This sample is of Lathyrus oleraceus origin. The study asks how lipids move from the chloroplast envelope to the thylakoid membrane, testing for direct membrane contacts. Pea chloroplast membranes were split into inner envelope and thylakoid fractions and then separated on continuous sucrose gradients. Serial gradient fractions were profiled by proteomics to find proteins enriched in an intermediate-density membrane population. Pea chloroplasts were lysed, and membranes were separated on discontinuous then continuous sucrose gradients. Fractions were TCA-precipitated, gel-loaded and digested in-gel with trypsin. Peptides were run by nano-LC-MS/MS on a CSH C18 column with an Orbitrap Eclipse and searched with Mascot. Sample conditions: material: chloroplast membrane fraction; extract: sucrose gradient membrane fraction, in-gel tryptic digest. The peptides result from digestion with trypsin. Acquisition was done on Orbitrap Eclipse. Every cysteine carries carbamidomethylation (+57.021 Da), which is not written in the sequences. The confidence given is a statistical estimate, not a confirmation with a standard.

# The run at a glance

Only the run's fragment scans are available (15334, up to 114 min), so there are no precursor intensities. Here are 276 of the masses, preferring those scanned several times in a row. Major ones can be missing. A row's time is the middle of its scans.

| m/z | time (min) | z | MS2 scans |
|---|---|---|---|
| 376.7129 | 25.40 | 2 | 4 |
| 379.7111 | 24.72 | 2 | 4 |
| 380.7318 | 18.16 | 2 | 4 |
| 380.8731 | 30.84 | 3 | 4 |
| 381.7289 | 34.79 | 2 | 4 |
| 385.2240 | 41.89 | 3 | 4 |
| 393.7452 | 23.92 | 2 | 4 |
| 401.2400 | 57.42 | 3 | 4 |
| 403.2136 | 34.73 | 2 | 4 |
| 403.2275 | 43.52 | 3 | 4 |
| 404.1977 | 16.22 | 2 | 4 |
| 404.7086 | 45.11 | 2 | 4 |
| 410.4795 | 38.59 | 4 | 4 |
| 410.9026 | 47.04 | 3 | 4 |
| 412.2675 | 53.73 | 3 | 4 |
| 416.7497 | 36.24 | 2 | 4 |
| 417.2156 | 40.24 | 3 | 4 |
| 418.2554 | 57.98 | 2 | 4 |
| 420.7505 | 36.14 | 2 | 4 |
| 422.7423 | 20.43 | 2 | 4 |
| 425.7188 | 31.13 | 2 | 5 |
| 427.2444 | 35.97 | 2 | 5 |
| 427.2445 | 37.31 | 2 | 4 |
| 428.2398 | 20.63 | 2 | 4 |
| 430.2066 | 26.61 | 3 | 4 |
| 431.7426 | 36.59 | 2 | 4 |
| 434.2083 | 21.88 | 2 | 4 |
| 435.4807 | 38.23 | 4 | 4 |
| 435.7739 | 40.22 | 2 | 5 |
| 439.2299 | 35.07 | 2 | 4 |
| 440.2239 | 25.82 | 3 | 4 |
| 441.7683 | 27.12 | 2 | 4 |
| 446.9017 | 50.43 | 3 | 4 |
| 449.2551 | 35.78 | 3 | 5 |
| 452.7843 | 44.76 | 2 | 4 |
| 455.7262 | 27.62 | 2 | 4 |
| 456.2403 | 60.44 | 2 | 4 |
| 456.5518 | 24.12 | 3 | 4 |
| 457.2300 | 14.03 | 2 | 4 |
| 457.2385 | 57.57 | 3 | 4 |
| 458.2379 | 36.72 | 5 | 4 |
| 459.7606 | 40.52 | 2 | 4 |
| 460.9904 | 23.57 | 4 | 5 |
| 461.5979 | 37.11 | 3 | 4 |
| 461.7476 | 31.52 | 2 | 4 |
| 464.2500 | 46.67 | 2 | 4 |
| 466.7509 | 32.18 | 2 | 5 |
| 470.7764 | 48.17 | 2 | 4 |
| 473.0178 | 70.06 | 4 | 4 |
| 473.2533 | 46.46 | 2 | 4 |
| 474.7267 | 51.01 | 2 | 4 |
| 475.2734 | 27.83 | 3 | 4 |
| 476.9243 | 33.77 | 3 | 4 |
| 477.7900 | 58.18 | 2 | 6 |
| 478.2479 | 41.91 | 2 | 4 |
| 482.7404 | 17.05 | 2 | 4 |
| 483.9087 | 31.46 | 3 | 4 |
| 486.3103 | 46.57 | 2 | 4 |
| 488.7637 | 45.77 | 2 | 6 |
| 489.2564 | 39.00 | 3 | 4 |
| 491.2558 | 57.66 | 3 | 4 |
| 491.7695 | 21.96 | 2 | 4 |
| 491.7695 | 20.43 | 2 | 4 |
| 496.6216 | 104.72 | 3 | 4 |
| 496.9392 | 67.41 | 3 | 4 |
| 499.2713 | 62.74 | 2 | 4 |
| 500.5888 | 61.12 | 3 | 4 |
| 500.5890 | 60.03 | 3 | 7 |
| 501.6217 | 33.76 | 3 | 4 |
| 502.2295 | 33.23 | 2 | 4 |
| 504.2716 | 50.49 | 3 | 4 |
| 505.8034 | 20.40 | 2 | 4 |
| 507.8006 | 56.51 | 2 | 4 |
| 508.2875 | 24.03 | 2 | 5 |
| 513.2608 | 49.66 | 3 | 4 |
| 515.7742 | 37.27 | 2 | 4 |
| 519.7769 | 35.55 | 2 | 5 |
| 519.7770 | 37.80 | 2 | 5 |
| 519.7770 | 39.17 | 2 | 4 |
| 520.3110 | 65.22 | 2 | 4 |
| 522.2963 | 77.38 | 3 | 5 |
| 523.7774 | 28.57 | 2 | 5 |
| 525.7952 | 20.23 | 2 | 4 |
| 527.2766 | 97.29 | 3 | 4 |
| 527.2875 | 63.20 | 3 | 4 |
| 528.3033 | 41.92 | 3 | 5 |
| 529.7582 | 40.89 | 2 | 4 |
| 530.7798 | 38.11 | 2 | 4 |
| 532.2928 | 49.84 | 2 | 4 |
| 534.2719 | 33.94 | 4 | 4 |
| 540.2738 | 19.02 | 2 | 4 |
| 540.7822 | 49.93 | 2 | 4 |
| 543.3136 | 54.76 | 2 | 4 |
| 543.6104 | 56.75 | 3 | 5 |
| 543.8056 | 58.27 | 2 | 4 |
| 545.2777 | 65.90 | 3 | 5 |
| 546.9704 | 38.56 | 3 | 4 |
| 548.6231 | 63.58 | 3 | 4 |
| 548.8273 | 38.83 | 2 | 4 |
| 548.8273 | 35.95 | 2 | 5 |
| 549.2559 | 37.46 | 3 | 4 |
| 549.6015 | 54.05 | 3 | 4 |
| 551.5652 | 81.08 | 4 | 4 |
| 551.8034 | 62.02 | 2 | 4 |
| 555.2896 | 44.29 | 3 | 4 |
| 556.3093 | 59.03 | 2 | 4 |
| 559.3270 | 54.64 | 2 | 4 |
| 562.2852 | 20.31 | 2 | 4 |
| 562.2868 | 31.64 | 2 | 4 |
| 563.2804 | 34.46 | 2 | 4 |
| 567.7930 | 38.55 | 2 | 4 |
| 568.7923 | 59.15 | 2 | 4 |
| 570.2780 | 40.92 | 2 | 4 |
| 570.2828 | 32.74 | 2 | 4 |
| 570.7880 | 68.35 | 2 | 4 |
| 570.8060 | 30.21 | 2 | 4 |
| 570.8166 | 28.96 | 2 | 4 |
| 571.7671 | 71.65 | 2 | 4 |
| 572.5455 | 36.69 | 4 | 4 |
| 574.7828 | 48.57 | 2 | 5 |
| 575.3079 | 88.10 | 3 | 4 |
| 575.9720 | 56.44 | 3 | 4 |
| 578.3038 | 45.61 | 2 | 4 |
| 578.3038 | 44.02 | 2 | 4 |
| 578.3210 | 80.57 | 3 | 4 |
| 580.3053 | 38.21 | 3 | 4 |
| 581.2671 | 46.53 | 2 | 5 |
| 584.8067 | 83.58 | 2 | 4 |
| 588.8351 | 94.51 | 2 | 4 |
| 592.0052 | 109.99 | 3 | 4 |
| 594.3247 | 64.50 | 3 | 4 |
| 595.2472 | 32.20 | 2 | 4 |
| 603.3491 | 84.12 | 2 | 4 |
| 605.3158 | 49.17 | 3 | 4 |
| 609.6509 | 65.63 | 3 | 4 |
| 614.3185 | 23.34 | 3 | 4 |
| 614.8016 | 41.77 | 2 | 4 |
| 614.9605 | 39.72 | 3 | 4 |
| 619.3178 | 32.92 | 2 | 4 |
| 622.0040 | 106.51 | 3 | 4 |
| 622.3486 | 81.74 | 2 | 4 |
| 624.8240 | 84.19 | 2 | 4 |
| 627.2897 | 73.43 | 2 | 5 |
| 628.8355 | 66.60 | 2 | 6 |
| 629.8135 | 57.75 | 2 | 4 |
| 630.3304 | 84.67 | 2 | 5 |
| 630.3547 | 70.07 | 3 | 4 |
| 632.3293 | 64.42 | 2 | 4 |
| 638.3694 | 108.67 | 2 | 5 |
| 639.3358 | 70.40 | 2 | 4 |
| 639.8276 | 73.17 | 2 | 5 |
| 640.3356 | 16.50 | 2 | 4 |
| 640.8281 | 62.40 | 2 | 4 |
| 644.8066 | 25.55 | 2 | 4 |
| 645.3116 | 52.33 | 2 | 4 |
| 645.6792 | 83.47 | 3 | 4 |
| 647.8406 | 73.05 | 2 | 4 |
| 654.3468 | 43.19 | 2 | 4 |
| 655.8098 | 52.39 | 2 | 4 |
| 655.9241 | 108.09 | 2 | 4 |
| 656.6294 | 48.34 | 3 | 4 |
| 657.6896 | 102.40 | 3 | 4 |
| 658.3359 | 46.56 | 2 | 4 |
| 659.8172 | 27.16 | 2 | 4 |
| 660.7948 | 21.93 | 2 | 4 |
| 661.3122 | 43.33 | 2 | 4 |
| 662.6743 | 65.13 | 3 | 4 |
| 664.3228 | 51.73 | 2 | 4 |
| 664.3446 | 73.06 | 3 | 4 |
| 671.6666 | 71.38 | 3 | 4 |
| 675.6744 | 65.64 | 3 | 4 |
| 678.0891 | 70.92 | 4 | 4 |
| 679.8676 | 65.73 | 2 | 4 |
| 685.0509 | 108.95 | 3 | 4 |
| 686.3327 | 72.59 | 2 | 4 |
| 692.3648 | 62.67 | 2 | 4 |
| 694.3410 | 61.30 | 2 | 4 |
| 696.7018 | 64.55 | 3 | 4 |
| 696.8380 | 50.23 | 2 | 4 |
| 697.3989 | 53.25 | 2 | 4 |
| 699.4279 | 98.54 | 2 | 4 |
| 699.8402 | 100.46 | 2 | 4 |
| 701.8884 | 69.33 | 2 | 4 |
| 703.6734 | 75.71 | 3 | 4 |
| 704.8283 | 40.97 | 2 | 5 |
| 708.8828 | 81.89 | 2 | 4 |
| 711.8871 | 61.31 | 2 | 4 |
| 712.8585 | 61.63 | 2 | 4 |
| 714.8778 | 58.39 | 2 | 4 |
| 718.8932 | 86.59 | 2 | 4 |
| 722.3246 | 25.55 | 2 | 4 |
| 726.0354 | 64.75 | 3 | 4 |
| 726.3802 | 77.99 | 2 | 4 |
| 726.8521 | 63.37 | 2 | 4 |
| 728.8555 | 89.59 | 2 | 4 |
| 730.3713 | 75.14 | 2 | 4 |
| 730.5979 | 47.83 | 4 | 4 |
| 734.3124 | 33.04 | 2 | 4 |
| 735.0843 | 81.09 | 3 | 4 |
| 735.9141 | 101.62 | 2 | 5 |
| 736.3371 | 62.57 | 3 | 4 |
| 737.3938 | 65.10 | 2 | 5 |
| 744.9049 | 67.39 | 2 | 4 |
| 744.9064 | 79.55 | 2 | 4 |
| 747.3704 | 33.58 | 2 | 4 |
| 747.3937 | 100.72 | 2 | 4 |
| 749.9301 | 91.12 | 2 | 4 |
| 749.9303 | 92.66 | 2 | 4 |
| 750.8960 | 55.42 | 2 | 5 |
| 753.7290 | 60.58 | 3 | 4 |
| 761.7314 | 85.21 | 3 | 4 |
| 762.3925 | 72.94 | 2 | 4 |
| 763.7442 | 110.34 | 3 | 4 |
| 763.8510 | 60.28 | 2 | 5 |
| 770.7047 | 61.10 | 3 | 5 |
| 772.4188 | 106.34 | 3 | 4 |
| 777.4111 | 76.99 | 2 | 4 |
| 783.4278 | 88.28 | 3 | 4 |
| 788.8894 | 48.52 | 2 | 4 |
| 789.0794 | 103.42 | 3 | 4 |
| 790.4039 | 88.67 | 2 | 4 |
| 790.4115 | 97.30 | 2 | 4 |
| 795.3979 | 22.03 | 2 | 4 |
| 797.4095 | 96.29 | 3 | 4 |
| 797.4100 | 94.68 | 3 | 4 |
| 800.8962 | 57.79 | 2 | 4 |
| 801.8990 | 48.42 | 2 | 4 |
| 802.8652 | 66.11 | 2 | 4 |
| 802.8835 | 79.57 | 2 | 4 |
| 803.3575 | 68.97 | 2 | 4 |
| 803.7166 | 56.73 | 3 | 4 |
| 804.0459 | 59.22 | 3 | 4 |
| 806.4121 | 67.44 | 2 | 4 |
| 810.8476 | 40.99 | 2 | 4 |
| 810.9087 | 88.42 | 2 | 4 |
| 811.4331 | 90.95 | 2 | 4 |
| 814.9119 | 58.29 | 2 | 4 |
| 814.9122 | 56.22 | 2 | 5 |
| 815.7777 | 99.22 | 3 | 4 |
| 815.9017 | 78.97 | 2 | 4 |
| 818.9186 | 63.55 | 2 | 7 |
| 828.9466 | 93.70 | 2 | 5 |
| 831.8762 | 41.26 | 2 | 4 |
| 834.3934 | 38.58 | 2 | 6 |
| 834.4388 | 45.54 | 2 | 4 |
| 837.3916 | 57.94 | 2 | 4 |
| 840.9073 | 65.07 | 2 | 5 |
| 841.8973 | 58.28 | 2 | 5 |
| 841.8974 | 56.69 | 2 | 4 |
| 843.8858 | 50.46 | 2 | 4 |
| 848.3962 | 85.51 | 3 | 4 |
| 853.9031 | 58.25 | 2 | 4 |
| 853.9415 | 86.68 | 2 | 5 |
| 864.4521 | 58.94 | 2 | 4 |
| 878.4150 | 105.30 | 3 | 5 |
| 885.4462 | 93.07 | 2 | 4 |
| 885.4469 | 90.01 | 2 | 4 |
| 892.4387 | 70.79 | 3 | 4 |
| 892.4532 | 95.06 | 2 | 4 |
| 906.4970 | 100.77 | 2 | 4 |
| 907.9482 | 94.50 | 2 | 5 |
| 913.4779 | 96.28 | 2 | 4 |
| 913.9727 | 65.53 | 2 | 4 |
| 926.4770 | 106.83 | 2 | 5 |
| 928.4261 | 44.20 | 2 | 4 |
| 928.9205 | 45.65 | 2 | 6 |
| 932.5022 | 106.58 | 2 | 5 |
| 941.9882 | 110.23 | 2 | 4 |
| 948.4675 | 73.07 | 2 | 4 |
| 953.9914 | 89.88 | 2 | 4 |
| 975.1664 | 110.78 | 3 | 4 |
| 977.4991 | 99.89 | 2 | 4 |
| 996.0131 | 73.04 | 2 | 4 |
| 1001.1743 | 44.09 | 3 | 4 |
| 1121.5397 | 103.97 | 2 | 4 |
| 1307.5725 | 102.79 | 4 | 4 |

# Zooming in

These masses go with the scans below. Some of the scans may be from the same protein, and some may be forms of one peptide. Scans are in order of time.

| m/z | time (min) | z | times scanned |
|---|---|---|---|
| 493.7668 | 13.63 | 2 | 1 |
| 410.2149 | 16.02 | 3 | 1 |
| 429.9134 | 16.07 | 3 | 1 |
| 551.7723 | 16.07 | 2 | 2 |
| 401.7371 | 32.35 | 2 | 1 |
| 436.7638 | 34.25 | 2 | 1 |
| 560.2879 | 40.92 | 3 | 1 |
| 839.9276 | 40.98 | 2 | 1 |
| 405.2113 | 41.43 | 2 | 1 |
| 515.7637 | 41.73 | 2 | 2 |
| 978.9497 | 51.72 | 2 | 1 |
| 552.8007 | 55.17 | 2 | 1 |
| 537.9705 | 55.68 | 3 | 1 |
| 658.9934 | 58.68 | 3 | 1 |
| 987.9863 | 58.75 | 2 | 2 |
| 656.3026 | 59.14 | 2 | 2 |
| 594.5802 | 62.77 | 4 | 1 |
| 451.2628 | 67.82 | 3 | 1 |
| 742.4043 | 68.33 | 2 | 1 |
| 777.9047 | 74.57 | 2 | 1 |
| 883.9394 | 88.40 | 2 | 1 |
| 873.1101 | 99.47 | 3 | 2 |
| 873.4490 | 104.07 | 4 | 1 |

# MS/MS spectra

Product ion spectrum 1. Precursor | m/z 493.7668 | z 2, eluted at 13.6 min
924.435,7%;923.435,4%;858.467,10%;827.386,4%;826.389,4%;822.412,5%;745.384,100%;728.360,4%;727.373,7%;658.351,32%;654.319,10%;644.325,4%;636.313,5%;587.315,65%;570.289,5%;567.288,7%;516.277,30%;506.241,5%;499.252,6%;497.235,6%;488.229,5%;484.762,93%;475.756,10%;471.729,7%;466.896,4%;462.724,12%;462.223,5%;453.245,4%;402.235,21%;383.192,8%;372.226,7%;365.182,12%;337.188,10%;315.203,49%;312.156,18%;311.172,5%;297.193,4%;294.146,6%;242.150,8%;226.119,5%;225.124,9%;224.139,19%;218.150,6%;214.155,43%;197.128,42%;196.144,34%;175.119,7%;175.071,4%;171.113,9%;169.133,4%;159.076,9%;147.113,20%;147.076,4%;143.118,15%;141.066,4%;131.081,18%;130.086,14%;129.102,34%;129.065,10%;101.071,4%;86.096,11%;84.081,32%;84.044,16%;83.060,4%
Peptide call: QLSAANSPAK - 99%
Fragment assignments: 745.384 -> y8; 484.762 -> precursor-H2O(2+); 587.315 -> y6; 315.203 -> y3; 214.155 -> a2; 129.102 -> y1-H2O; 658.351 -> y7; 84.081 -> K-NH3 immonium; 516.277 -> y5; 402.235 -> y4; 147.113 -> y1; 224.139 -> b2-H2O; 312.156 -> b3-NH3; 131.081 -> internal SA-CO; 84.044 -> Q-NH3 immonium; 130.086 -> y1-NH3; 86.096 -> L/I immonium; 858.467 -> y9; 654.319 -> b7-H2O; 225.124 -> b2-NH3; 159.076 -> internal SA; 242.150 -> b2; 383.192 -> b4-NH3; 727.373 -> y8-H2O; 567.288 -> b6-H2O; 499.252 -> y5-NH3; 218.150 -> y2; 311.172 -> b3-H2O; 570.289 -> y6-NH3; 822.412 -> b9-H2O; 101.071 -> a1; 297.193 -> y3-H2O; 141.066 -> internal SA-H2O; 728.360 -> y8-NH3; 453.245 -> b5-H2O

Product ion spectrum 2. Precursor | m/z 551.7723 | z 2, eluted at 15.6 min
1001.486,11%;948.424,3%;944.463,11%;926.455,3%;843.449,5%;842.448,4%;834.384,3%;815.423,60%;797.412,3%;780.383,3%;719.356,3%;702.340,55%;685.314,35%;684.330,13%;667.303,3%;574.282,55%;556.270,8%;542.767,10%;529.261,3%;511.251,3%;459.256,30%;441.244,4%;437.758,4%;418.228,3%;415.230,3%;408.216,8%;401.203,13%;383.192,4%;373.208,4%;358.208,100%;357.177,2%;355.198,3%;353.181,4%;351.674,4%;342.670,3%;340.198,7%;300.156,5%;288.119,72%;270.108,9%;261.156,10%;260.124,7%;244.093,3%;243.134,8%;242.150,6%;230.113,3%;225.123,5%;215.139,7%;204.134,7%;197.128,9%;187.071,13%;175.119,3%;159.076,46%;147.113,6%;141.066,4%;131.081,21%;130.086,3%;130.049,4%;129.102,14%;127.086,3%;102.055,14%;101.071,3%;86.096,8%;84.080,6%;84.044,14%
Peptide call: TGELQDTPGGK - 99%
Fragment assignments: 358.208 -> y4; 288.119 -> b3; 815.423 -> y8; 702.340 -> y7; 574.282 -> y6; 159.076 -> b2; 685.314 -> y7-NH3; 459.256 -> y5; 131.081 -> a2; 102.055 -> E immonium; 129.102 -> y1-H2O; 84.044 -> E-H2O immonium; 684.330 -> y7-H2O; 401.203 -> b4; 187.071 -> internal GE; 1001.486 -> y10; 944.463 -> y9; 261.156 -> y3; 542.767 -> precursor-H2O(2+); 270.108 -> b3-H2O; 86.096 -> L/I immonium; 556.270 -> y6-H2O; 243.134 -> internal EL; 408.216 -> y8(2+); 260.124 -> a3; 215.139 -> internal EL-CO; 204.134 -> y2; 340.198 -> y4-H2O; 242.150 -> internal LQ; 84.080 -> K-NH3 immonium; 147.113 -> y1; 300.156 -> internal GEL; 225.123 -> internal EL-H2O; 373.208 -> a4; 141.066 -> b2-H2O; 351.674 -> y7(2+); 383.192 -> b4-H2O; 441.244 -> y5-H2O; 244.093 -> internal QD; 926.455 -> y9-H2O; 529.261 -> b5; 130.086 -> y1-NH3; 797.412 -> y8-H2O; 342.670 -> y7-H2O(2+); 511.251 -> b5-H2O; 101.071 -> Q immonium; 357.177 -> internal LQD
Apparently also in the isolation window: GPNDSVDDGVK (2+, m/z 551.75): 418.228 -> y4; 719.356 -> y7; 834.384 -> y8; 948.424 -> y9

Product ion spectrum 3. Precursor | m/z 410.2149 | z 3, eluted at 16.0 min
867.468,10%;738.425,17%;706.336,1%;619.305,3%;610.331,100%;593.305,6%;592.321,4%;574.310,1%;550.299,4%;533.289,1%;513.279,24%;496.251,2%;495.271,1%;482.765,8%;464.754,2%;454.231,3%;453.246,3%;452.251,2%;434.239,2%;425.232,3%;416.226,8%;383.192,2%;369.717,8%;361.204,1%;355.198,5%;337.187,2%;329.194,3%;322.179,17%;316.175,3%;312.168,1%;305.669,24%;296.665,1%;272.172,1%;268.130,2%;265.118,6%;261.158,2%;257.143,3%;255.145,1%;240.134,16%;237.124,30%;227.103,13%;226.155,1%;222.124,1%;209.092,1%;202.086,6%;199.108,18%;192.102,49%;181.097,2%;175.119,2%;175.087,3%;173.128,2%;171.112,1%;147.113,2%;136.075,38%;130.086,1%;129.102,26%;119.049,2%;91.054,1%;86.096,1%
Peptide call: YTPEKPPSGPR - 99%
Fragment assignments: 610.331 -> y6; 136.075 -> Y immonium; 237.124 -> a2; 513.279 -> y5; 305.669 -> y6(2+); 199.108 -> internal TP; 738.425 -> y7; 322.179 -> y9(3+); 227.103 -> internal PE; 867.468 -> y8; 482.765 -> y9(2+); 416.226 -> y4; 369.717 -> y7(2+); 265.118 -> b2; 593.305 -> y6-NH3; 355.198 -> internal PEK; 592.321 -> y6-H2O; 257.143 -> y5(2+); 329.194 -> y3; 425.232 -> y8-H2O(2+); 619.305 -> b5; 181.097 -> internal TP-H2O; 434.239 -> y8(2+); 175.119 -> y1; 496.251 -> y5-NH3; 452.251 -> internal PEKP; 337.187 -> internal PEK-H2O; 312.168 -> y3-NH3; 361.204 -> y7-NH3(2+); 209.092 -> internal PE-H2O; 272.172 -> y2; 171.112 -> internal TP-CO; 255.145 -> y2-NH3; 226.155 -> internal KP; 533.289 -> y10(2+); 495.271 -> y5-H2O; 296.665 -> y6-H2O(2+)

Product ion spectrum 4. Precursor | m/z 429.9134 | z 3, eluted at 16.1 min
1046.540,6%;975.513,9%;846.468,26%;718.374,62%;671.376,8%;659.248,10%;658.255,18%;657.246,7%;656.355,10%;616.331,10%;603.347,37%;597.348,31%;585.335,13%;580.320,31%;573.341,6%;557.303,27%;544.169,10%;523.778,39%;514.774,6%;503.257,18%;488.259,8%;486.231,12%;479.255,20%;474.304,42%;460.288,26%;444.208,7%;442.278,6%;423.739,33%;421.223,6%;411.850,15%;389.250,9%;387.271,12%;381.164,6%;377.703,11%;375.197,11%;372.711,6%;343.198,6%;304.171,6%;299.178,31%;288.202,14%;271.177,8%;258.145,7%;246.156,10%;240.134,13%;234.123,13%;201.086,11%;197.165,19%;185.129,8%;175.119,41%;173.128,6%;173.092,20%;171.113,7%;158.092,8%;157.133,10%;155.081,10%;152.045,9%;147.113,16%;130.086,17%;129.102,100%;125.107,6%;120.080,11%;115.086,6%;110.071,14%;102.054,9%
Peptide call: KLAEKDESVLR - 99%
Fragment assignments: 718.374 -> y6; 474.304 -> y4; 175.119 -> y1; 523.778 -> y9(2+); 603.347 -> y5; 423.739 -> y7(2+); 580.320 -> y10(2+); 846.468 -> y7; 173.092 -> internal AE-CO; 479.255 -> y8-H2O(2+); 288.202 -> y2; 240.134 -> internal EK-H2O; 585.335 -> y5-H2O; 387.271 -> y3; 201.086 -> internal AE; 157.133 -> internal LA-CO; 102.054 -> E immonium; 975.513 -> y8; 158.092 -> y1-NH3; 488.259 -> y8(2+); 185.129 -> internal LA; 271.177 -> y2-NH3; 444.208 -> internal AEKD; 258.145 -> internal EK; 1046.540 -> y9; 343.198 -> b6(2+); 514.774 -> y9-H2O(2+)

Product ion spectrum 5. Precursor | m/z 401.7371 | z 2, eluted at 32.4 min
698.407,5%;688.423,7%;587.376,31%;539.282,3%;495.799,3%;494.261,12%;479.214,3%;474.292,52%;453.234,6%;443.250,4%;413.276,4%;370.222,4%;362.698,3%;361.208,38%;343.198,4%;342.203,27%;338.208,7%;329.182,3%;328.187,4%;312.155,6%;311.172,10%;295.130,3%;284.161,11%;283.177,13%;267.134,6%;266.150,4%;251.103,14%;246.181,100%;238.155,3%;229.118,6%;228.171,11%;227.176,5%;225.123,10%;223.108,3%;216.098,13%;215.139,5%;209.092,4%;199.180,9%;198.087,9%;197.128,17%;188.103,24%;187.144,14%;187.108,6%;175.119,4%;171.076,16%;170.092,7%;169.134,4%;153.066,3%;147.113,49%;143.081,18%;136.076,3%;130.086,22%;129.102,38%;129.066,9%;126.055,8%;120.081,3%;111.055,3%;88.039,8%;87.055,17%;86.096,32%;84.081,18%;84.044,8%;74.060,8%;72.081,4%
Peptide call: NTLIDVK - 99%
Fragment assignments: 246.181 -> y2; 474.292 -> y4; 147.113 -> y1; 129.102 -> y1-H2O; 361.208 -> y3; 86.096 -> L/I immonium; 587.376 -> y5; 342.203 -> internal LID; 188.103 -> a2; 130.086 -> y1-NH3; 84.081 -> K-NH3 immonium; 87.055 -> a1; 197.128 -> internal TL-H2O; 187.144 -> internal TL-CO; 216.098 -> b2; 228.171 -> y2-H2O; 311.172 -> b3-H2O; 198.087 -> b2-H2O; 199.180 -> internal LI-CO; 88.039 -> D immonium; 74.060 -> T immonium; 688.423 -> y6; 312.155 -> b3-NH3; 229.118 -> internal ID; 227.176 -> internal LI; 215.139 -> internal TL; 343.198 -> y3-H2O; 328.187 -> internal IDV; 72.081 -> V immonium; 443.250 -> internal TLID; 539.282 -> b5-H2O; 329.182 -> b3

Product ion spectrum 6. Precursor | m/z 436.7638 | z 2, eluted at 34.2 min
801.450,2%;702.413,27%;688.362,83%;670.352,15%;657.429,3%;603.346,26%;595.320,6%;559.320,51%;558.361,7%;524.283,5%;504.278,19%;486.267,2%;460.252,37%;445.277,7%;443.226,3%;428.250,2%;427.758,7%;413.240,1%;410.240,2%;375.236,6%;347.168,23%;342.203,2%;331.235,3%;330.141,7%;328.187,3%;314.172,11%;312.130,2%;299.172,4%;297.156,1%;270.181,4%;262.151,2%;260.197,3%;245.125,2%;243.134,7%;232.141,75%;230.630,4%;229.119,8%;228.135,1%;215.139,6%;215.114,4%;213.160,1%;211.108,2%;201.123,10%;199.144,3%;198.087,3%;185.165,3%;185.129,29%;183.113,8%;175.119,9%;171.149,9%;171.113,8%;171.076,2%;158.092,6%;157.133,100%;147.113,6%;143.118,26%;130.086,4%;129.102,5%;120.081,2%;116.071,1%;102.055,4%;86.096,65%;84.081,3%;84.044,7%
Peptide call: QSVINALK - 98%
Fragment assignments: 86.096 -> L/I immonium; 558.361 -> y5; 445.277 -> y4; 427.758 -> precursor-H2O(2+); 84.044 -> Q-NH3 immonium; 595.320 -> b6-H2O; 147.113 -> y1; 129.102 -> y1-H2O; 524.283 -> b5-H2O; 130.086 -> y1-NH3; 84.081 -> K-NH3 immonium; 198.087 -> b2-H2O; 657.429 -> y6; 260.197 -> y2; 331.235 -> y3; 410.240 -> b4-H2O; 428.250 -> b4; 297.156 -> b3-H2O
Apparently also in the isolation window: AVVVEISR (2+, m/z 436.76): 171.113 -> b2; 175.119 -> y1; 262.151 -> y2; 270.181 -> b3; 375.236 -> y3; 504.278 -> y4; 603.346 -> y5; 702.413 -> y6

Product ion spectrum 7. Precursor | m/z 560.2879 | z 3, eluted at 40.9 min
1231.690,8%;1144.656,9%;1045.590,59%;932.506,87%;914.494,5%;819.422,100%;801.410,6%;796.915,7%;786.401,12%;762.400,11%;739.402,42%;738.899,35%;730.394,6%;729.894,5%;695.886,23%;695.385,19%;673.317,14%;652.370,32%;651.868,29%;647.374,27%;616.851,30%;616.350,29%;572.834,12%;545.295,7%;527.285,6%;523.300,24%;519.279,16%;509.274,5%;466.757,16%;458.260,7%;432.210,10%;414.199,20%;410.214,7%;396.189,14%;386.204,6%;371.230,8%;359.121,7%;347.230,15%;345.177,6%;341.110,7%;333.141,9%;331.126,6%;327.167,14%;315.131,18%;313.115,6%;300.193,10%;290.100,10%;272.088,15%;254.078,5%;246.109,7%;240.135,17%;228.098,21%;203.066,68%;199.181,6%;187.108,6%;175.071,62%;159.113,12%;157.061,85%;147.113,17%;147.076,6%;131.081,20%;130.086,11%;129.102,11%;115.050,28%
Peptide call: SDSSASVIIGDKGDSIK - 99%
Fragment assignments: 819.422 -> y8; 932.506 -> y9; 203.066 -> b2; 175.071 -> a2; 1045.590 -> y10; 739.402 -> y15(2+) iso1; 738.899 -> y15(2+); 652.370 -> y13(2+) iso1; 616.851 -> y12(2+) iso1; 651.868 -> y13(2+); 616.350 -> y12(2+); 647.374 -> y6; 523.300 -> y10(2+); 695.886 -> y14(2+) iso1; 228.098 -> internal SSA-H2O; 695.385 -> y14(2+); 147.113 -> y1; 466.757 -> y9(2+); 519.279 -> y5; 272.088 -> b3-H2O; 347.230 -> y3; 572.834 -> y11(2+); 159.113 -> internal SV-CO; 130.086 -> y1-NH3; 762.400 -> y7; 129.102 -> y1-H2O; 300.193 -> internal SVI; 290.100 -> b3; 333.141 -> internal SSAS; 1144.656 -> y11; 1231.690 -> y12; 371.230 -> internal ASVI; 246.109 -> internal SSA; 359.121 -> b4-H2O; 410.214 -> y8(2+); 187.108 -> internal SV; 801.410 -> y8-H2O; 730.394 -> y15-NH3(2+); 345.177 -> internal SASV; 729.894 -> y15-H2O(2+); 914.494 -> y9-H2O

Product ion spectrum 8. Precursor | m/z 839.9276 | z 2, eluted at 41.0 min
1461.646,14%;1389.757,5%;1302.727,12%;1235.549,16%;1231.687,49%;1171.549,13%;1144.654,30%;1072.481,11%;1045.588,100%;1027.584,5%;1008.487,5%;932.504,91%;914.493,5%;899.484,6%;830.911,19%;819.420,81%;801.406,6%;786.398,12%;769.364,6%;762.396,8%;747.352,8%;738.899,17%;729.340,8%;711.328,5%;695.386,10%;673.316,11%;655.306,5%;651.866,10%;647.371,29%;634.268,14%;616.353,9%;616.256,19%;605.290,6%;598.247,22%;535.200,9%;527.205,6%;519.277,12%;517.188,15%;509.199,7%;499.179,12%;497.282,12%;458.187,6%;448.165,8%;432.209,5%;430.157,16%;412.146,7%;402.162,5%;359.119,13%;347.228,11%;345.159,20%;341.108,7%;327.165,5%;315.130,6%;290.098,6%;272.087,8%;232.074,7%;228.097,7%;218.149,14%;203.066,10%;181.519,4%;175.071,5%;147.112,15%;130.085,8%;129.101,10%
The same neutral mass as scan 7, in a different charge state and at about the same time. Shared peaks include scan 7's y9, y10, y11, y12, y12(2+), y13(2+), y14(2+) and y15(2+).
Peptide call: SDSSASVIIGDKGDSIK - 99%
Fragment assignments: 1045.588 -> y10; 932.504 -> y9; 819.420 -> y8; 1231.687 -> y12; 1144.654 -> y11; 647.371 -> y6; 616.256 -> b7-H2O; 738.899 -> y15(2+); 430.157 -> b5-H2O; 147.112 -> y1; 517.188 -> b6-H2O; 634.268 -> b7; 359.119 -> b4-H2O; 519.277 -> y5; 1302.727 -> y13; 347.228 -> y3; 203.066 -> b2; 651.866 -> y13(2+); 695.386 -> y14(2+); 129.101 -> y1-H2O; 616.353 -> y12(2+); 535.200 -> b6; 762.396 -> y7; 747.352 -> b8; 130.085 -> y1-NH3; 272.087 -> b3-H2O; 729.340 -> b8-H2O; 448.165 -> b5; 290.098 -> b3; 801.406 -> y8-H2O; 1389.757 -> y14; 914.493 -> y9-H2O; 175.071 -> a2; 1027.584 -> y10-H2O

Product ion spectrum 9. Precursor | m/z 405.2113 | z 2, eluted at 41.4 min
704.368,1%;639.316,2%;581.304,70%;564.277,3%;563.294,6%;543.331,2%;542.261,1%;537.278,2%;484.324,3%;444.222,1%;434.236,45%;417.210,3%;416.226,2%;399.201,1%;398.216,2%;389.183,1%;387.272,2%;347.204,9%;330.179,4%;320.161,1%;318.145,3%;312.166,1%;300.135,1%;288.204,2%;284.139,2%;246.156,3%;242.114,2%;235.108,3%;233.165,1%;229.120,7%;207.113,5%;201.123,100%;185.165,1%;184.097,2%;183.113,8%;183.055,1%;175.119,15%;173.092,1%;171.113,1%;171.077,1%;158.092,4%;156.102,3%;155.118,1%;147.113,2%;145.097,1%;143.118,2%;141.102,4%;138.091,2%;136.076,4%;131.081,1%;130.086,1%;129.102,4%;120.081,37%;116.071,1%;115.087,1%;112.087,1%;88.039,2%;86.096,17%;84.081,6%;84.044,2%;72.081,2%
Peptide call: DLFSTAR - 99%
Fragment assignments: 201.123 -> a2; 581.304 -> y5; 434.236 -> y4; 120.081 -> F immonium; 86.096 -> L/I immonium; 175.119 -> y1; 347.204 -> y3; 229.120 -> b2; 563.294 -> y5-H2O; 207.113 -> internal FS-CO; 330.179 -> y3-NH3; 158.092 -> y1-NH3; 417.210 -> y4-NH3; 246.156 -> y2; 235.108 -> internal FS; 88.039 -> a1; 416.226 -> y4-H2O; 173.092 -> internal TA; 145.097 -> internal TA-CO; 112.087 -> R-NH3 immonium

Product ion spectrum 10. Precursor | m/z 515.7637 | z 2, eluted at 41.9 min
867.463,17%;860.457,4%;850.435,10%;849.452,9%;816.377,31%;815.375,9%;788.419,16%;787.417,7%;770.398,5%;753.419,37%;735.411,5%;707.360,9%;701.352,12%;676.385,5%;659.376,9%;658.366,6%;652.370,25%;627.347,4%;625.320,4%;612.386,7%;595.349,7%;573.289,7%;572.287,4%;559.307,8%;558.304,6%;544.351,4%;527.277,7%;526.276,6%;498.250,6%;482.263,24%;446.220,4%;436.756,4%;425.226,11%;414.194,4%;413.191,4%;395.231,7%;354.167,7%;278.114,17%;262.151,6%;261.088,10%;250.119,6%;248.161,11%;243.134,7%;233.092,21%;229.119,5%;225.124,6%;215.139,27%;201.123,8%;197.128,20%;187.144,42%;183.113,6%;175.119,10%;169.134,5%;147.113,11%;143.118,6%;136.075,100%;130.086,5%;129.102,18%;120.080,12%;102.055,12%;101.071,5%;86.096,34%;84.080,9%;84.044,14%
Peptide call: YNTGISFTK - 99%
Fragment assignments: 136.075 -> Y immonium; 753.419 -> y7; 86.096 -> L/I immonium; 652.370 -> y6; 482.263 -> y4; 129.102 -> y1-H2O; 278.114 -> b2; 867.463 -> y8; 120.080 -> F immonium; 248.161 -> y2; 147.113 -> y1; 425.226 -> y8-H2O(2+); 261.088 -> b2-NH3; 850.435 -> y8-NH3; 84.080 -> K-NH3 immonium; 849.452 -> y8-H2O; 201.123 -> internal IS; 595.349 -> y5; 395.231 -> y3; 250.119 -> a2; 183.113 -> internal IS-H2O; 130.086 -> y1-NH3; 735.411 -> y7-H2O

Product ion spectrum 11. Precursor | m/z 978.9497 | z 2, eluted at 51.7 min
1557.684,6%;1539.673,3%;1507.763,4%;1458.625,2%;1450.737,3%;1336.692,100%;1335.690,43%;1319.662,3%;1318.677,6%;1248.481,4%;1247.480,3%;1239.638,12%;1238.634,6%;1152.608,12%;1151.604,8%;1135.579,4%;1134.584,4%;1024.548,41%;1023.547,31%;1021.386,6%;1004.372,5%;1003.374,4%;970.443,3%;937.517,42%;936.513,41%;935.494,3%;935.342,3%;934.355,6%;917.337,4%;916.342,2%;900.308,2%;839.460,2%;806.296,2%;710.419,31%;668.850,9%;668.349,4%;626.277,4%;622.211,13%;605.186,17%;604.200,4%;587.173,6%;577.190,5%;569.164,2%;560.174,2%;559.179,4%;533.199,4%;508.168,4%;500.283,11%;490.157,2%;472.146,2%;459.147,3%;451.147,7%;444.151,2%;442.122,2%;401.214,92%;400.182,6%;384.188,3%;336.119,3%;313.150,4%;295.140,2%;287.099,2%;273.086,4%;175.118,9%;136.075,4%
Peptide call: YGDDGNPSQSPEPLVPER - 99%
Fragment assignments: 401.214 -> y3; 1335.690 -> y12; 937.517 -> y8 iso1; 936.513 -> y8; 1023.547 -> y9; 710.419 -> y6; 605.186 -> b6-NH3; 622.211 -> b6; 500.283 -> y4; 175.118 -> y1; 1151.604 -> y10; 451.147 -> b4; 400.182 -> internal PSQS; 1238.634 -> y11; 1021.386 -> b10; 934.355 -> b9; 1004.372 -> b10-H2O iso1; 1135.579 -> y10-NH3 iso1; 136.075 -> Y immonium; 1248.481 -> b12 iso1; 313.150 -> internal PSQ; 626.277 -> internal PSQSPE; 668.349 -> y12(2+); 1003.374 -> b10-H2O; 604.200 -> b6-H2O; 1134.584 -> y10-NH3; 508.168 -> b5; 970.443 -> precursor-NH3(2+); 336.119 -> b3; 384.188 -> y3-NH3; 1247.480 -> b12; 839.460 -> y7; 287.099 -> internal DGN; 295.140 -> internal PSQ-H2O; 916.342 -> b9-H2O; 806.296 -> b8; 490.157 -> b5-H2O

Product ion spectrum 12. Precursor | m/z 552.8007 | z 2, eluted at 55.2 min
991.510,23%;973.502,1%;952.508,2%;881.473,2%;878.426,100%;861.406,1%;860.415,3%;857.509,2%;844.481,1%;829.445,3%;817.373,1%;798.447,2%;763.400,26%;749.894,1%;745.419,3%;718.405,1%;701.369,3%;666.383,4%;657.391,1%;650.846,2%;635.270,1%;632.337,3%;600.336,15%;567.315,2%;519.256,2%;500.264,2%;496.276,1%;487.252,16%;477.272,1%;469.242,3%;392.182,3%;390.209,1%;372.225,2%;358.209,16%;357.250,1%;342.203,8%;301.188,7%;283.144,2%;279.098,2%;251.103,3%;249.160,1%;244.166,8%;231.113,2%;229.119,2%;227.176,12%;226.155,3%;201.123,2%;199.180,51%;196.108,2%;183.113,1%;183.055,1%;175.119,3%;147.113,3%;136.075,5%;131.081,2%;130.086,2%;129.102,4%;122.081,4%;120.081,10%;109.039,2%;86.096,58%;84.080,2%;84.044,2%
Peptide call: ILDYIEGGPK - 99%
Fragment assignments: 878.426 -> y8; 86.096 -> L/I immonium; 199.180 -> a2; 763.400 -> y7; 991.510 -> y9; 358.209 -> y4; 487.252 -> y5; 600.336 -> y6; 227.176 -> b2; 342.203 -> b3; 244.166 -> y2; 301.188 -> y3; 136.075 -> Y immonium; 129.102 -> y1-H2O; 226.155 -> y2-H2O; 392.182 -> internal LDY; 251.103 -> internal DY-CO; 860.415 -> y8-H2O; 469.242 -> y5-H2O; 147.113 -> y1; 279.098 -> internal DY; 84.080 -> K-NH3 immonium; 229.119 -> internal LD; 201.123 -> internal LD-CO; 130.086 -> y1-NH3; 84.044 -> E-H2O immonium; 973.502 -> y9-H2O; 861.406 -> y8-NH3

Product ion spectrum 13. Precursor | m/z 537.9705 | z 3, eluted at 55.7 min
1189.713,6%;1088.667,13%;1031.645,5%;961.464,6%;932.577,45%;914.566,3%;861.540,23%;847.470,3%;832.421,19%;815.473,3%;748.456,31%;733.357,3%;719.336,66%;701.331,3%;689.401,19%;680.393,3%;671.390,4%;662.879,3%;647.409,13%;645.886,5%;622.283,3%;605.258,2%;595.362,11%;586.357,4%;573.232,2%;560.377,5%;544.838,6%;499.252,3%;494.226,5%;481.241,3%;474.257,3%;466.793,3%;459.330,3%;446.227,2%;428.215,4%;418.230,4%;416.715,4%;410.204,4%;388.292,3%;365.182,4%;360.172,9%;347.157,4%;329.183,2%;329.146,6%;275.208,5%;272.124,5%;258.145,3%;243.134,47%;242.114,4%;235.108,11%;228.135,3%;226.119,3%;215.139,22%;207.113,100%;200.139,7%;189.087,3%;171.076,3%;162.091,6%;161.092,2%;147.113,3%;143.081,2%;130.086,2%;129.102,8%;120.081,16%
Peptide call: SFSTTGVALTSTALKK - 99%
Fragment assignments: 207.113 -> a2; 932.577 -> y9; 748.456 -> y7; 861.540 -> y8; 215.139 -> internal LT; 689.401 -> y14(2+); 120.081 -> F immonium; 647.409 -> y6; 1088.667 -> y11; 235.108 -> b2; 595.362 -> y12(2+); 129.102 -> y1-H2O; 1189.713 -> y12; 544.838 -> y11(2+); 1031.645 -> y10; 275.208 -> y2; 645.886 -> y13(2+); 560.377 -> y5; 586.357 -> y12-H2O(2+); 347.157 -> internal STTG; 680.393 -> y14-H2O(2+); 258.145 -> internal TGV; 459.330 -> y4; 733.357 -> b8-H2O; 171.076 -> internal ST-H2O; 147.113 -> y1; 466.793 -> y9(2+); 388.292 -> y3; 914.566 -> y9-H2O; 228.135 -> internal GVA; 189.087 -> internal ST; 329.183 -> internal TGVA; 130.086 -> y1-NH3; 161.092 -> internal ST-CO

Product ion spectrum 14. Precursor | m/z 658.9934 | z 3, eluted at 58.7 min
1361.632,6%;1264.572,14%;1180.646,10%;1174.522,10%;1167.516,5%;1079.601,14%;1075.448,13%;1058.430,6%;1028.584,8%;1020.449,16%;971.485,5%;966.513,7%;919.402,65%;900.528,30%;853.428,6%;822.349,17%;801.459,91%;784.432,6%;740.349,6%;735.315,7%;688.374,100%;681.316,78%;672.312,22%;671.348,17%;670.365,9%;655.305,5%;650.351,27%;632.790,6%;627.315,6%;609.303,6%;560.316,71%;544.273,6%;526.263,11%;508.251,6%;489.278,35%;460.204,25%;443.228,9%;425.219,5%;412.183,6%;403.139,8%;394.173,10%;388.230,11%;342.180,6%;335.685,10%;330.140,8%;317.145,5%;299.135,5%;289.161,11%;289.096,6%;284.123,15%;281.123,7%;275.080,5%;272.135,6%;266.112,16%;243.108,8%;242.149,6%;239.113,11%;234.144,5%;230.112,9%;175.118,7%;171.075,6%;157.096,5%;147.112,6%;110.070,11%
Peptide call: GGQSTLENCQVLQATVNR - 98%
Fragment assignments: 688.374 -> y6; 801.459 -> y7; 560.316 -> y5; 489.278 -> y4; 900.528 -> y8; 671.348 -> y6-NH3; 1075.448 -> b10; 526.263 -> b6-H2O; 289.161 -> y2; 388.230 -> y3; 1174.522 -> b11; 335.685 -> y6-H2O(2+); 670.365 -> y6-H2O; 330.140 -> b4; 403.139 -> internal NCQ; 1028.584 -> y9; 243.108 -> b3; 175.118 -> y1; 784.432 -> y7-NH3; 242.149 -> internal LQ; 289.096 -> internal CQ; 1058.430 -> b10-NH3; 272.135 -> y2-NH3; 544.273 -> b6; 317.145 -> internal QST; 299.135 -> internal QST-H2O; 275.080 -> internal NC; 655.305 -> b7-H2O

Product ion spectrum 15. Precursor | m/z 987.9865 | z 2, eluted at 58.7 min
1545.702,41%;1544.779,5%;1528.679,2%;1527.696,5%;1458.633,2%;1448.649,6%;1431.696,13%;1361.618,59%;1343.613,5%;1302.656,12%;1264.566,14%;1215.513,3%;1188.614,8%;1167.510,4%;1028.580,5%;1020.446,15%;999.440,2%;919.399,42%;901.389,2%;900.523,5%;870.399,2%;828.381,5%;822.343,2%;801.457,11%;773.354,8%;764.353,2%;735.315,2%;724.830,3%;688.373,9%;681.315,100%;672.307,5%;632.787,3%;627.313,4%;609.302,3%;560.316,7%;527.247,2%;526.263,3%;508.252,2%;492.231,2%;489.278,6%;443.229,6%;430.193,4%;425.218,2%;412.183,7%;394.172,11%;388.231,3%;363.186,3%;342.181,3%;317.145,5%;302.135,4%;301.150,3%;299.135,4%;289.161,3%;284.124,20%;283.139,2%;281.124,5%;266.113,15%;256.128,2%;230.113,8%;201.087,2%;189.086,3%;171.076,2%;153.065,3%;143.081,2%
The same neutral mass as scan 14, in a different charge state and at about the same time. Recurring here: that scan's y2, y3, y4, y5, y6, y7, y8 and y9.
Peptide call: GGQSTLENCQVLQATVNR - 99%
Fragment assignments: 1431.696 -> y12; 1302.656 -> y11; 801.457 -> y7; 688.373 -> y6; 1188.614 -> y10; 560.316 -> y5; 489.278 -> y4; 1544.779 -> y13; 900.523 -> y8; 1028.580 -> y9; 526.263 -> b6-H2O; 289.161 -> y2; 388.231 -> y3; 527.247 -> b6-NH3

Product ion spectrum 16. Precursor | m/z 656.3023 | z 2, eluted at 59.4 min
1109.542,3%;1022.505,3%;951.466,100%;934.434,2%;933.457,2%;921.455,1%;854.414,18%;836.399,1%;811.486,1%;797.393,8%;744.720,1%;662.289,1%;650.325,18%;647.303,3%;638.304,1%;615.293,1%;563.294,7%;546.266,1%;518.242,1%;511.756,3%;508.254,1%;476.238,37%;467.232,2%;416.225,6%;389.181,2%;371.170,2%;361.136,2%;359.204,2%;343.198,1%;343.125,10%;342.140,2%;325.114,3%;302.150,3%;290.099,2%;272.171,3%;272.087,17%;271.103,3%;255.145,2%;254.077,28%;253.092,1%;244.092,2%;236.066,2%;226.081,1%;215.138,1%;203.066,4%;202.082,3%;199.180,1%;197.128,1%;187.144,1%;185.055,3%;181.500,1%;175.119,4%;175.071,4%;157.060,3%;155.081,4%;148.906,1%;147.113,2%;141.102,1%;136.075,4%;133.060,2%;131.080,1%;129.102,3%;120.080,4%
Peptide call: no peptide assigned

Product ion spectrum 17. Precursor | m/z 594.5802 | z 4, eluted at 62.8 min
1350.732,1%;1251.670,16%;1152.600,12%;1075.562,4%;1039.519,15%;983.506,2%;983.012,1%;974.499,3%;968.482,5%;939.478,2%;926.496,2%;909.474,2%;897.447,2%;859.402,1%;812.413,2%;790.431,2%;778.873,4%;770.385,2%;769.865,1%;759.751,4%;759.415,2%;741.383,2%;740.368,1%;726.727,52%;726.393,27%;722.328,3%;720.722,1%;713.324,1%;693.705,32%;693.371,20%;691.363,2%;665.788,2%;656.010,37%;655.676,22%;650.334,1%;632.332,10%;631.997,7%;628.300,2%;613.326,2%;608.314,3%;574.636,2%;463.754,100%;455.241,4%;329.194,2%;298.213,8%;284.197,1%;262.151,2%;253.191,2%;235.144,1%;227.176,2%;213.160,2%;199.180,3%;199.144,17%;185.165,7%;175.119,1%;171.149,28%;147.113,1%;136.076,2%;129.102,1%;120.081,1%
Peptide call: VVVIAATNRPEALDPALCRPGR - 99%
Fragment assignments: 463.754 -> y8(2+); 726.727 -> y20(3+) iso1; 656.010 -> y18(3+) iso1; 693.705 -> y19(3+) iso1; 171.149 -> a2; 726.393 -> y20(3+); 655.676 -> y18(3+); 693.371 -> y19(3+); 199.144 -> b2; 632.332 -> y17(3+) iso1; 298.213 -> b3; 631.997 -> y17(3+); 185.165 -> internal VI-CO; 759.751 -> y21(3+) iso1; 455.241 -> y8-NH3(2+); 608.314 -> y16(3+); 974.499 -> y18-NH3(2+); 759.415 -> y21(3+); 213.160 -> internal VI; 329.194 -> y3; 926.496 -> y8; 909.474 -> y8-NH3; 613.326 -> y11(2+); 983.506 -> y18(2+) iso1; 812.413 -> y7-NH3; 628.300 -> y5-NH3; 574.636 -> y15(3+); 741.383 -> y6-NH3; 175.119 -> y1; 983.012 -> y18(2+); 284.197 -> internal VIA

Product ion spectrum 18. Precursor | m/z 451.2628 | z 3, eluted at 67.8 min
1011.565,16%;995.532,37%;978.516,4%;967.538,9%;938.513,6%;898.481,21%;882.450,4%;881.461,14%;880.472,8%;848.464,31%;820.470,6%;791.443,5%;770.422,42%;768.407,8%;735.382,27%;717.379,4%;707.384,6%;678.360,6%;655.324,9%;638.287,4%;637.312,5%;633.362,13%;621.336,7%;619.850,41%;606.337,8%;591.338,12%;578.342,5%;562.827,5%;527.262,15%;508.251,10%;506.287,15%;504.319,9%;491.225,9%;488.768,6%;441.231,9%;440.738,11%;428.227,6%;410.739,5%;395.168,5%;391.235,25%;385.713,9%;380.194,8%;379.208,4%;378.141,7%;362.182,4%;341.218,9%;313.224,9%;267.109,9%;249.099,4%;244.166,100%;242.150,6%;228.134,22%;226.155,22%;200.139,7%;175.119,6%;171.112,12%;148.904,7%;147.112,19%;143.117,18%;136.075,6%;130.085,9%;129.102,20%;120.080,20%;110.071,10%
Peptide call: LGGLLQHEIFPK - 99%
Fragment assignments: 244.166 -> y2; 770.422 -> y6; 619.850 -> y11(2+); 848.464 -> b8; 391.235 -> y3; 228.134 -> b3; 226.155 -> y2-H2O; 898.481 -> y7; 120.080 -> F immonium; 129.102 -> y1-H2O; 147.112 -> y1; 143.117 -> a2; 1011.565 -> y8; 527.262 -> internal HEIF; 506.287 -> y8(2+); 881.461 -> y7-NH3; 633.362 -> y5; 171.112 -> b2; 591.338 -> y10(2+); 440.738 -> y7-H2O(2+); 110.071 -> H immonium; 508.251 -> internal LQHE; 504.319 -> y4; 441.231 -> y7-NH3(2+); 313.224 -> a4; 341.218 -> b4; 267.109 -> internal HE; 385.713 -> y6(2+); 130.085 -> y1-NH3; 380.194 -> internal HEI; 880.472 -> y7-H2O; 200.139 -> a3; 820.470 -> a8; 242.150 -> internal LQ; 395.168 -> internal QHE; 562.827 -> y9(2+); 362.182 -> internal HEI-H2O; 379.208 -> internal LQH; 249.099 -> internal HE-H2O

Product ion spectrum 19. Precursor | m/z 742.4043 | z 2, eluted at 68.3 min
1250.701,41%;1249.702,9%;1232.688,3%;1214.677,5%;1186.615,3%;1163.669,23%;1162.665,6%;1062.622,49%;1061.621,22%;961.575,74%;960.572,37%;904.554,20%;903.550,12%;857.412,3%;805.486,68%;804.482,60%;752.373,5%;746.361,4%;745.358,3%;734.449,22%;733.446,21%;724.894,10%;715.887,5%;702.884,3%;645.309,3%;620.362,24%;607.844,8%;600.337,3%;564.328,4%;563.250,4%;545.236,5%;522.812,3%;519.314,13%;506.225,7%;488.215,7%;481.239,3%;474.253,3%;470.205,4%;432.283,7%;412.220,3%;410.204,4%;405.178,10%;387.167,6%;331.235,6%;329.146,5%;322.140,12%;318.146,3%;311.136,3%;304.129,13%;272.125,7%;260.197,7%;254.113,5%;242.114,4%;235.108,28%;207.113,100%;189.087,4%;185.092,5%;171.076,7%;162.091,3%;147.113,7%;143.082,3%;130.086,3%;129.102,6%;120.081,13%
Compared with scan 13, this peptide measures about 128.10 Da lighter. Recurring here: scan 13's b2 and y1. Moved by the same mass: that scan's y3 to 260.197 (y2 here), y4 to 331.235 (y3 here), y5 to 432.283 (y4 here), y6 to 519.314 (y5 here), y7 to 620.362 (y6 here).
Peptide call: SFSTTGVALTSTALK - 99%
Fragment assignments: 207.113 -> a2; 804.482 -> y8; 960.572 -> y10; 235.108 -> b2; 620.362 -> y6; 1061.621 -> y11; 733.446 -> y7; 304.129 -> b3-H2O; 120.081 -> F immonium; 519.314 -> y5; 322.140 -> b3; 903.550 -> y9; 405.178 -> b4-H2O; 1249.702 -> y13; 171.076 -> internal ST-H2O; 432.283 -> y4; 506.225 -> b5-H2O; 147.113 -> y1; 260.197 -> y2; 1162.665 -> y12; 129.102 -> y1-H2O; 331.235 -> y3; 563.250 -> b6-H2O; 189.087 -> internal ST; 130.086 -> y1-NH3

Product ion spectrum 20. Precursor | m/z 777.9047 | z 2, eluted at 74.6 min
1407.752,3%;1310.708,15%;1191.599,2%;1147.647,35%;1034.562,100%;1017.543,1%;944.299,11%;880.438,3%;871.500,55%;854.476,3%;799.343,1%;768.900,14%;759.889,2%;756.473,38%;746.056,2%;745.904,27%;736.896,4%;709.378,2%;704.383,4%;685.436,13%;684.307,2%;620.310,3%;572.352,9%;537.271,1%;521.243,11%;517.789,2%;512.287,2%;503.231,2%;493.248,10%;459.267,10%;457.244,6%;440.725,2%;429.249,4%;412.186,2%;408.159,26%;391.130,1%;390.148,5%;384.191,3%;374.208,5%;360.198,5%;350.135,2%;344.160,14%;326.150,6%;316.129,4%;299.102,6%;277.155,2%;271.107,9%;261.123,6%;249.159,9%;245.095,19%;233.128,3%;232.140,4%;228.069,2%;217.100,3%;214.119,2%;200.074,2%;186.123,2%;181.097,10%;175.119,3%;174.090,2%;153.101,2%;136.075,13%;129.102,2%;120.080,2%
Peptide call: no confident match

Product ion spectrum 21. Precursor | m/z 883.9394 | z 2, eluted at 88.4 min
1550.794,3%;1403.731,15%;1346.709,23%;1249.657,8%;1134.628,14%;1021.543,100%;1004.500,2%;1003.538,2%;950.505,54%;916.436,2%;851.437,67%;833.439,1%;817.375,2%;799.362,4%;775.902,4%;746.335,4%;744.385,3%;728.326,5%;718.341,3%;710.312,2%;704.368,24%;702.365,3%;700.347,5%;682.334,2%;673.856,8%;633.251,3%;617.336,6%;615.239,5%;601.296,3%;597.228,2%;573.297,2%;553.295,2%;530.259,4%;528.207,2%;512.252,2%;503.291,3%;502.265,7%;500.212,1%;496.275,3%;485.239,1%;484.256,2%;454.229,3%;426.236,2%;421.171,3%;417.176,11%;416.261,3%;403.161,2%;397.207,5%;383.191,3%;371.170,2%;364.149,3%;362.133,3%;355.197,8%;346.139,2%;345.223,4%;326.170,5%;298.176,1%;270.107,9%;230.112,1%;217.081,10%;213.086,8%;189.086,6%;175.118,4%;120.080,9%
Peptide call: SEFGPDIAVFSNSAGLR - 99%
Fragment assignments: 1021.543 -> y10; 851.437 -> y8; 950.505 -> y9; 704.368 -> y7; 1346.709 -> y13; 1403.731 -> y14; 1134.628 -> y11; 417.176 -> internal FGPD; 217.081 -> b2; 270.107 -> internal GPD; 120.080 -> F immonium; 213.086 -> internal PD; 673.856 -> y13(2+); 1249.657 -> y12; 502.265 -> y10-H2O(2+); 189.086 -> a2; 617.336 -> y6; 728.326 -> b7-H2O; 615.239 -> b6-H2O; 326.170 -> internal PDI; 397.207 -> internal PDIA; 775.902 -> y15(2+); 746.335 -> b7; 799.362 -> b8-H2O; 175.118 -> y1; 345.223 -> y3; 1550.794 -> y15; 383.191 -> internal GPDI; 718.341 -> a7; 503.291 -> y5; 364.149 -> b3; 496.275 -> internal PDIAV; 633.251 -> b6; 421.171 -> b4; 416.261 -> y4; 702.365 -> y14(2+); 817.375 -> b8; 346.139 -> b3-H2O; 916.436 -> b9; 403.161 -> b4-H2O; 1003.538 -> y10-H2O; 500.212 -> b5-H2O

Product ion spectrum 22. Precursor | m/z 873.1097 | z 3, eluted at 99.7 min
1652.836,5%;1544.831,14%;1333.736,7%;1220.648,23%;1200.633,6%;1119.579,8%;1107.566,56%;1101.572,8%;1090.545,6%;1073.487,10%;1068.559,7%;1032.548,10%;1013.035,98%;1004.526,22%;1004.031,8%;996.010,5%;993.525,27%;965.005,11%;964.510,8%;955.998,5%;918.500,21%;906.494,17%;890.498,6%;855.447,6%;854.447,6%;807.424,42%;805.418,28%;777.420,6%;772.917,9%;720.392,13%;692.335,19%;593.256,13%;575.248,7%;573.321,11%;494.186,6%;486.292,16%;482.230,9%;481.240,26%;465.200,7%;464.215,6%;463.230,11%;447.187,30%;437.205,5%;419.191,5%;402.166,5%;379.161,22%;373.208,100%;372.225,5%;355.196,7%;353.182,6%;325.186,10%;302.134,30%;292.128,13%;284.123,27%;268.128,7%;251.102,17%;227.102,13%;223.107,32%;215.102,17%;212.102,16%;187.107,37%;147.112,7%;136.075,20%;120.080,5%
Peptide call: DVSYQPPGTQPNLLNSVSFSLPEK - 99%
Fragment assignments: 373.208 -> y3; 1013.035 -> y19(2+); 1107.566 -> y10; 807.424 -> y7; 187.107 -> y3(2+); 223.107 -> internal SY-CO; 302.134 -> b3; 447.187 -> b4-H2O; 284.123 -> b3-H2O; 993.525 -> y9; 481.240 -> internal PPGTQ; 1220.648 -> y11; 379.161 -> internal SYQ; 1004.526 -> y19-NH3(2+); 136.075 -> Y immonium; 251.102 -> internal SY; 906.494 -> y8; 215.102 -> b2; 212.102 -> internal PN; 486.292 -> y4; 1544.831 -> y14; 593.256 -> b5; 227.102 -> internal PE; 720.392 -> y6; 292.128 -> internal YQ; 573.321 -> y5; 965.005 -> y18(2+) iso1; 1073.487 -> b10; 325.186 -> internal PNL; 772.917 -> y14(2+); 1004.031 -> y19-H2O(2+); 964.510 -> y18(2+); 355.196 -> y3-H2O; 465.200 -> b4; 1068.559 -> y20-NH3(2+); 575.248 -> b5-H2O; 147.112 -> y1; 1333.736 -> y12; 1090.545 -> y10-NH3; 353.182 -> internal PPGT; 955.998 -> y18-NH3(2+); 437.205 -> a4; 120.080 -> F immonium

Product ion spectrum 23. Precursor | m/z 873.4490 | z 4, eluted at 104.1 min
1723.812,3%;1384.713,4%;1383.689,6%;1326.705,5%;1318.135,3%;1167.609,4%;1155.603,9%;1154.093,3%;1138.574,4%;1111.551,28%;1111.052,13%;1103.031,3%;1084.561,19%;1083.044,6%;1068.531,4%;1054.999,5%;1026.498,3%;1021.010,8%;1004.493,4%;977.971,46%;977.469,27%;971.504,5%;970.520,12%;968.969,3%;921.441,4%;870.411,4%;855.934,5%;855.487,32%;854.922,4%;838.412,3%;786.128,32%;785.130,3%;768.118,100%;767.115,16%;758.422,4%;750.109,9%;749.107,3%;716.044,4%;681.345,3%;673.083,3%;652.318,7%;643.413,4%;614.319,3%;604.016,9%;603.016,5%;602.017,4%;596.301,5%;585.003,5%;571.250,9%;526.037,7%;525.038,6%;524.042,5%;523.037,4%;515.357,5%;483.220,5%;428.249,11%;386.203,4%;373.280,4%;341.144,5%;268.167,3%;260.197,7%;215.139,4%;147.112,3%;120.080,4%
Peptide call: no peptide assigned

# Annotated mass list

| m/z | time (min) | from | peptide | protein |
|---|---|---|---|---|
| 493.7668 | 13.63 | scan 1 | QLSAANSPAK | Inactive ATP-dependent zinc metalloprotease FTSHI 3 (A0A9D5BFE7) |
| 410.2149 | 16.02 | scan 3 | YTPEKPPSGPR | NADP-dependent oxidoreductase domain-containing protein (A0A9D4X078) |
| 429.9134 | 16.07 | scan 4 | KLAEKDESVLR | NAD(P)-binding domain-containing protein (A0A9D5AXM8) |
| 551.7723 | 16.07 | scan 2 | TGELQDTPGGK | NAD(P)-binding domain-containing protein (A0A9D5AXM8) |
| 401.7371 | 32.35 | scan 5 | NTLIDVK | Voltage-dependent anion-selective channel protein 2 (A0A9D4YH14) |
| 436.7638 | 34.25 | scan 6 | QSVINALK | NADP-dependent oxidoreductase domain-containing protein (A0A9D4X078) |
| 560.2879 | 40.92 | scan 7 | SDSSASVIIGDKGDSIK | Voltage-dependent anion-selective channel protein 2 (A0A9D4YH14) |
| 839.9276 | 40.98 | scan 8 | SDSSASVIIGDKGDSIK | Voltage-dependent anion-selective channel protein 2 (A0A9D4YH14) |
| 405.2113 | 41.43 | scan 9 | DLFSTAR | Inactive ATP-dependent zinc metalloprotease FTSHI 3 (A0A9D5BFE7) |
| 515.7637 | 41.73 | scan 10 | YNTGISFTK | Voltage-dependent anion-selective channel protein 2 (A0A9D4YH14) |
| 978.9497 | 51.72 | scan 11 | YGDDGNPSQSPEPLVPER | ABC transporter I member 11 (A0A9D4Y1D5) |
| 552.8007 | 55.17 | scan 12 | ILDYIEGGPK | NAD(P)-binding domain-containing protein (A0A9D5AXM8) |
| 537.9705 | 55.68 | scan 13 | SFSTTGVALTSTALKK | Voltage-dependent anion-selective channel protein 2 (A0A9D4YH14) |
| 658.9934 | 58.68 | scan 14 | GGQSTLENCQVLQATVNR | HNH nuclease domain-containing protein (A0A9D5ALM9) |
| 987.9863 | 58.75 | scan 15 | GGQSTLENCQVLQATVNR | HNH nuclease domain-containing protein (A0A9D5ALM9) |
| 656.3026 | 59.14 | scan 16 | unknown | - |
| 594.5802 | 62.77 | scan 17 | VVVIAATNRPEALDPALCRPGR | Inactive ATP-dependent zinc metalloprotease FTSHI 3 (A0A9D5BFE7) |
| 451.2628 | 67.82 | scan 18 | LGGLLQHEIFPK | Voltage-dependent anion-selective channel protein 2 (A0A9D4YH14) |
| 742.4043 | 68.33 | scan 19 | SFSTTGVALTSTALK | Voltage-dependent anion-selective channel protein 2 (A0A9D4YH14) |
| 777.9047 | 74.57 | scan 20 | unknown | - |
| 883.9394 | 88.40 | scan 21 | SEFGPDIAVFSNSAGLR | Phosphatidylglycerophosphatase (A0A9D5AG22) |
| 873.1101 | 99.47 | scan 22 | DVSYQPPGTQPNLLNSVSFSLPEK | ABC transporter I member 11 (A0A9D4Y1D5) |
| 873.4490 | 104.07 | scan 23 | unknown | - |

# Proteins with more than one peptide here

- Scans 1, 9 and 17: 3 peptides of Inactive ATP-dependent zinc metalloprotease FTSHI 3 (KIW84_011624, A0A9D5BFE7). These scans cover residues 333-342, 437-443 and 490-511 of its 643 residues.
- Scans 2, 4 and 12: 3 peptides of NAD(P)-binding domain-containing protein (KIW84_045781, A0A9D5AXM8). These scans cover residues 58-67, 212-222 and 233-243 of its 305 residues.
- Scans 3 and 6: 2 peptides of NADP-dependent oxidoreductase domain-containing protein (KIW84_055380, A0A9D4X078). These scans cover residues 171-178 and 290-300 of its 393 residues.
- Scans 5, 7, 8, 10, 13, 18 and 19: 6 peptides of Voltage-dependent anion-selective channel protein 2 (KIW84_025012, A0A9D4YH14). These scans cover residues 65-80, 96-102, 190-215 and 269-280 of its 308 residues.
- Scans 11 and 22: 2 peptides of ABC transporter I member 11 (KIW84_035469, A0A9D4Y1D5). These scans cover residues 70-93 and 129-146 of its 293 residues.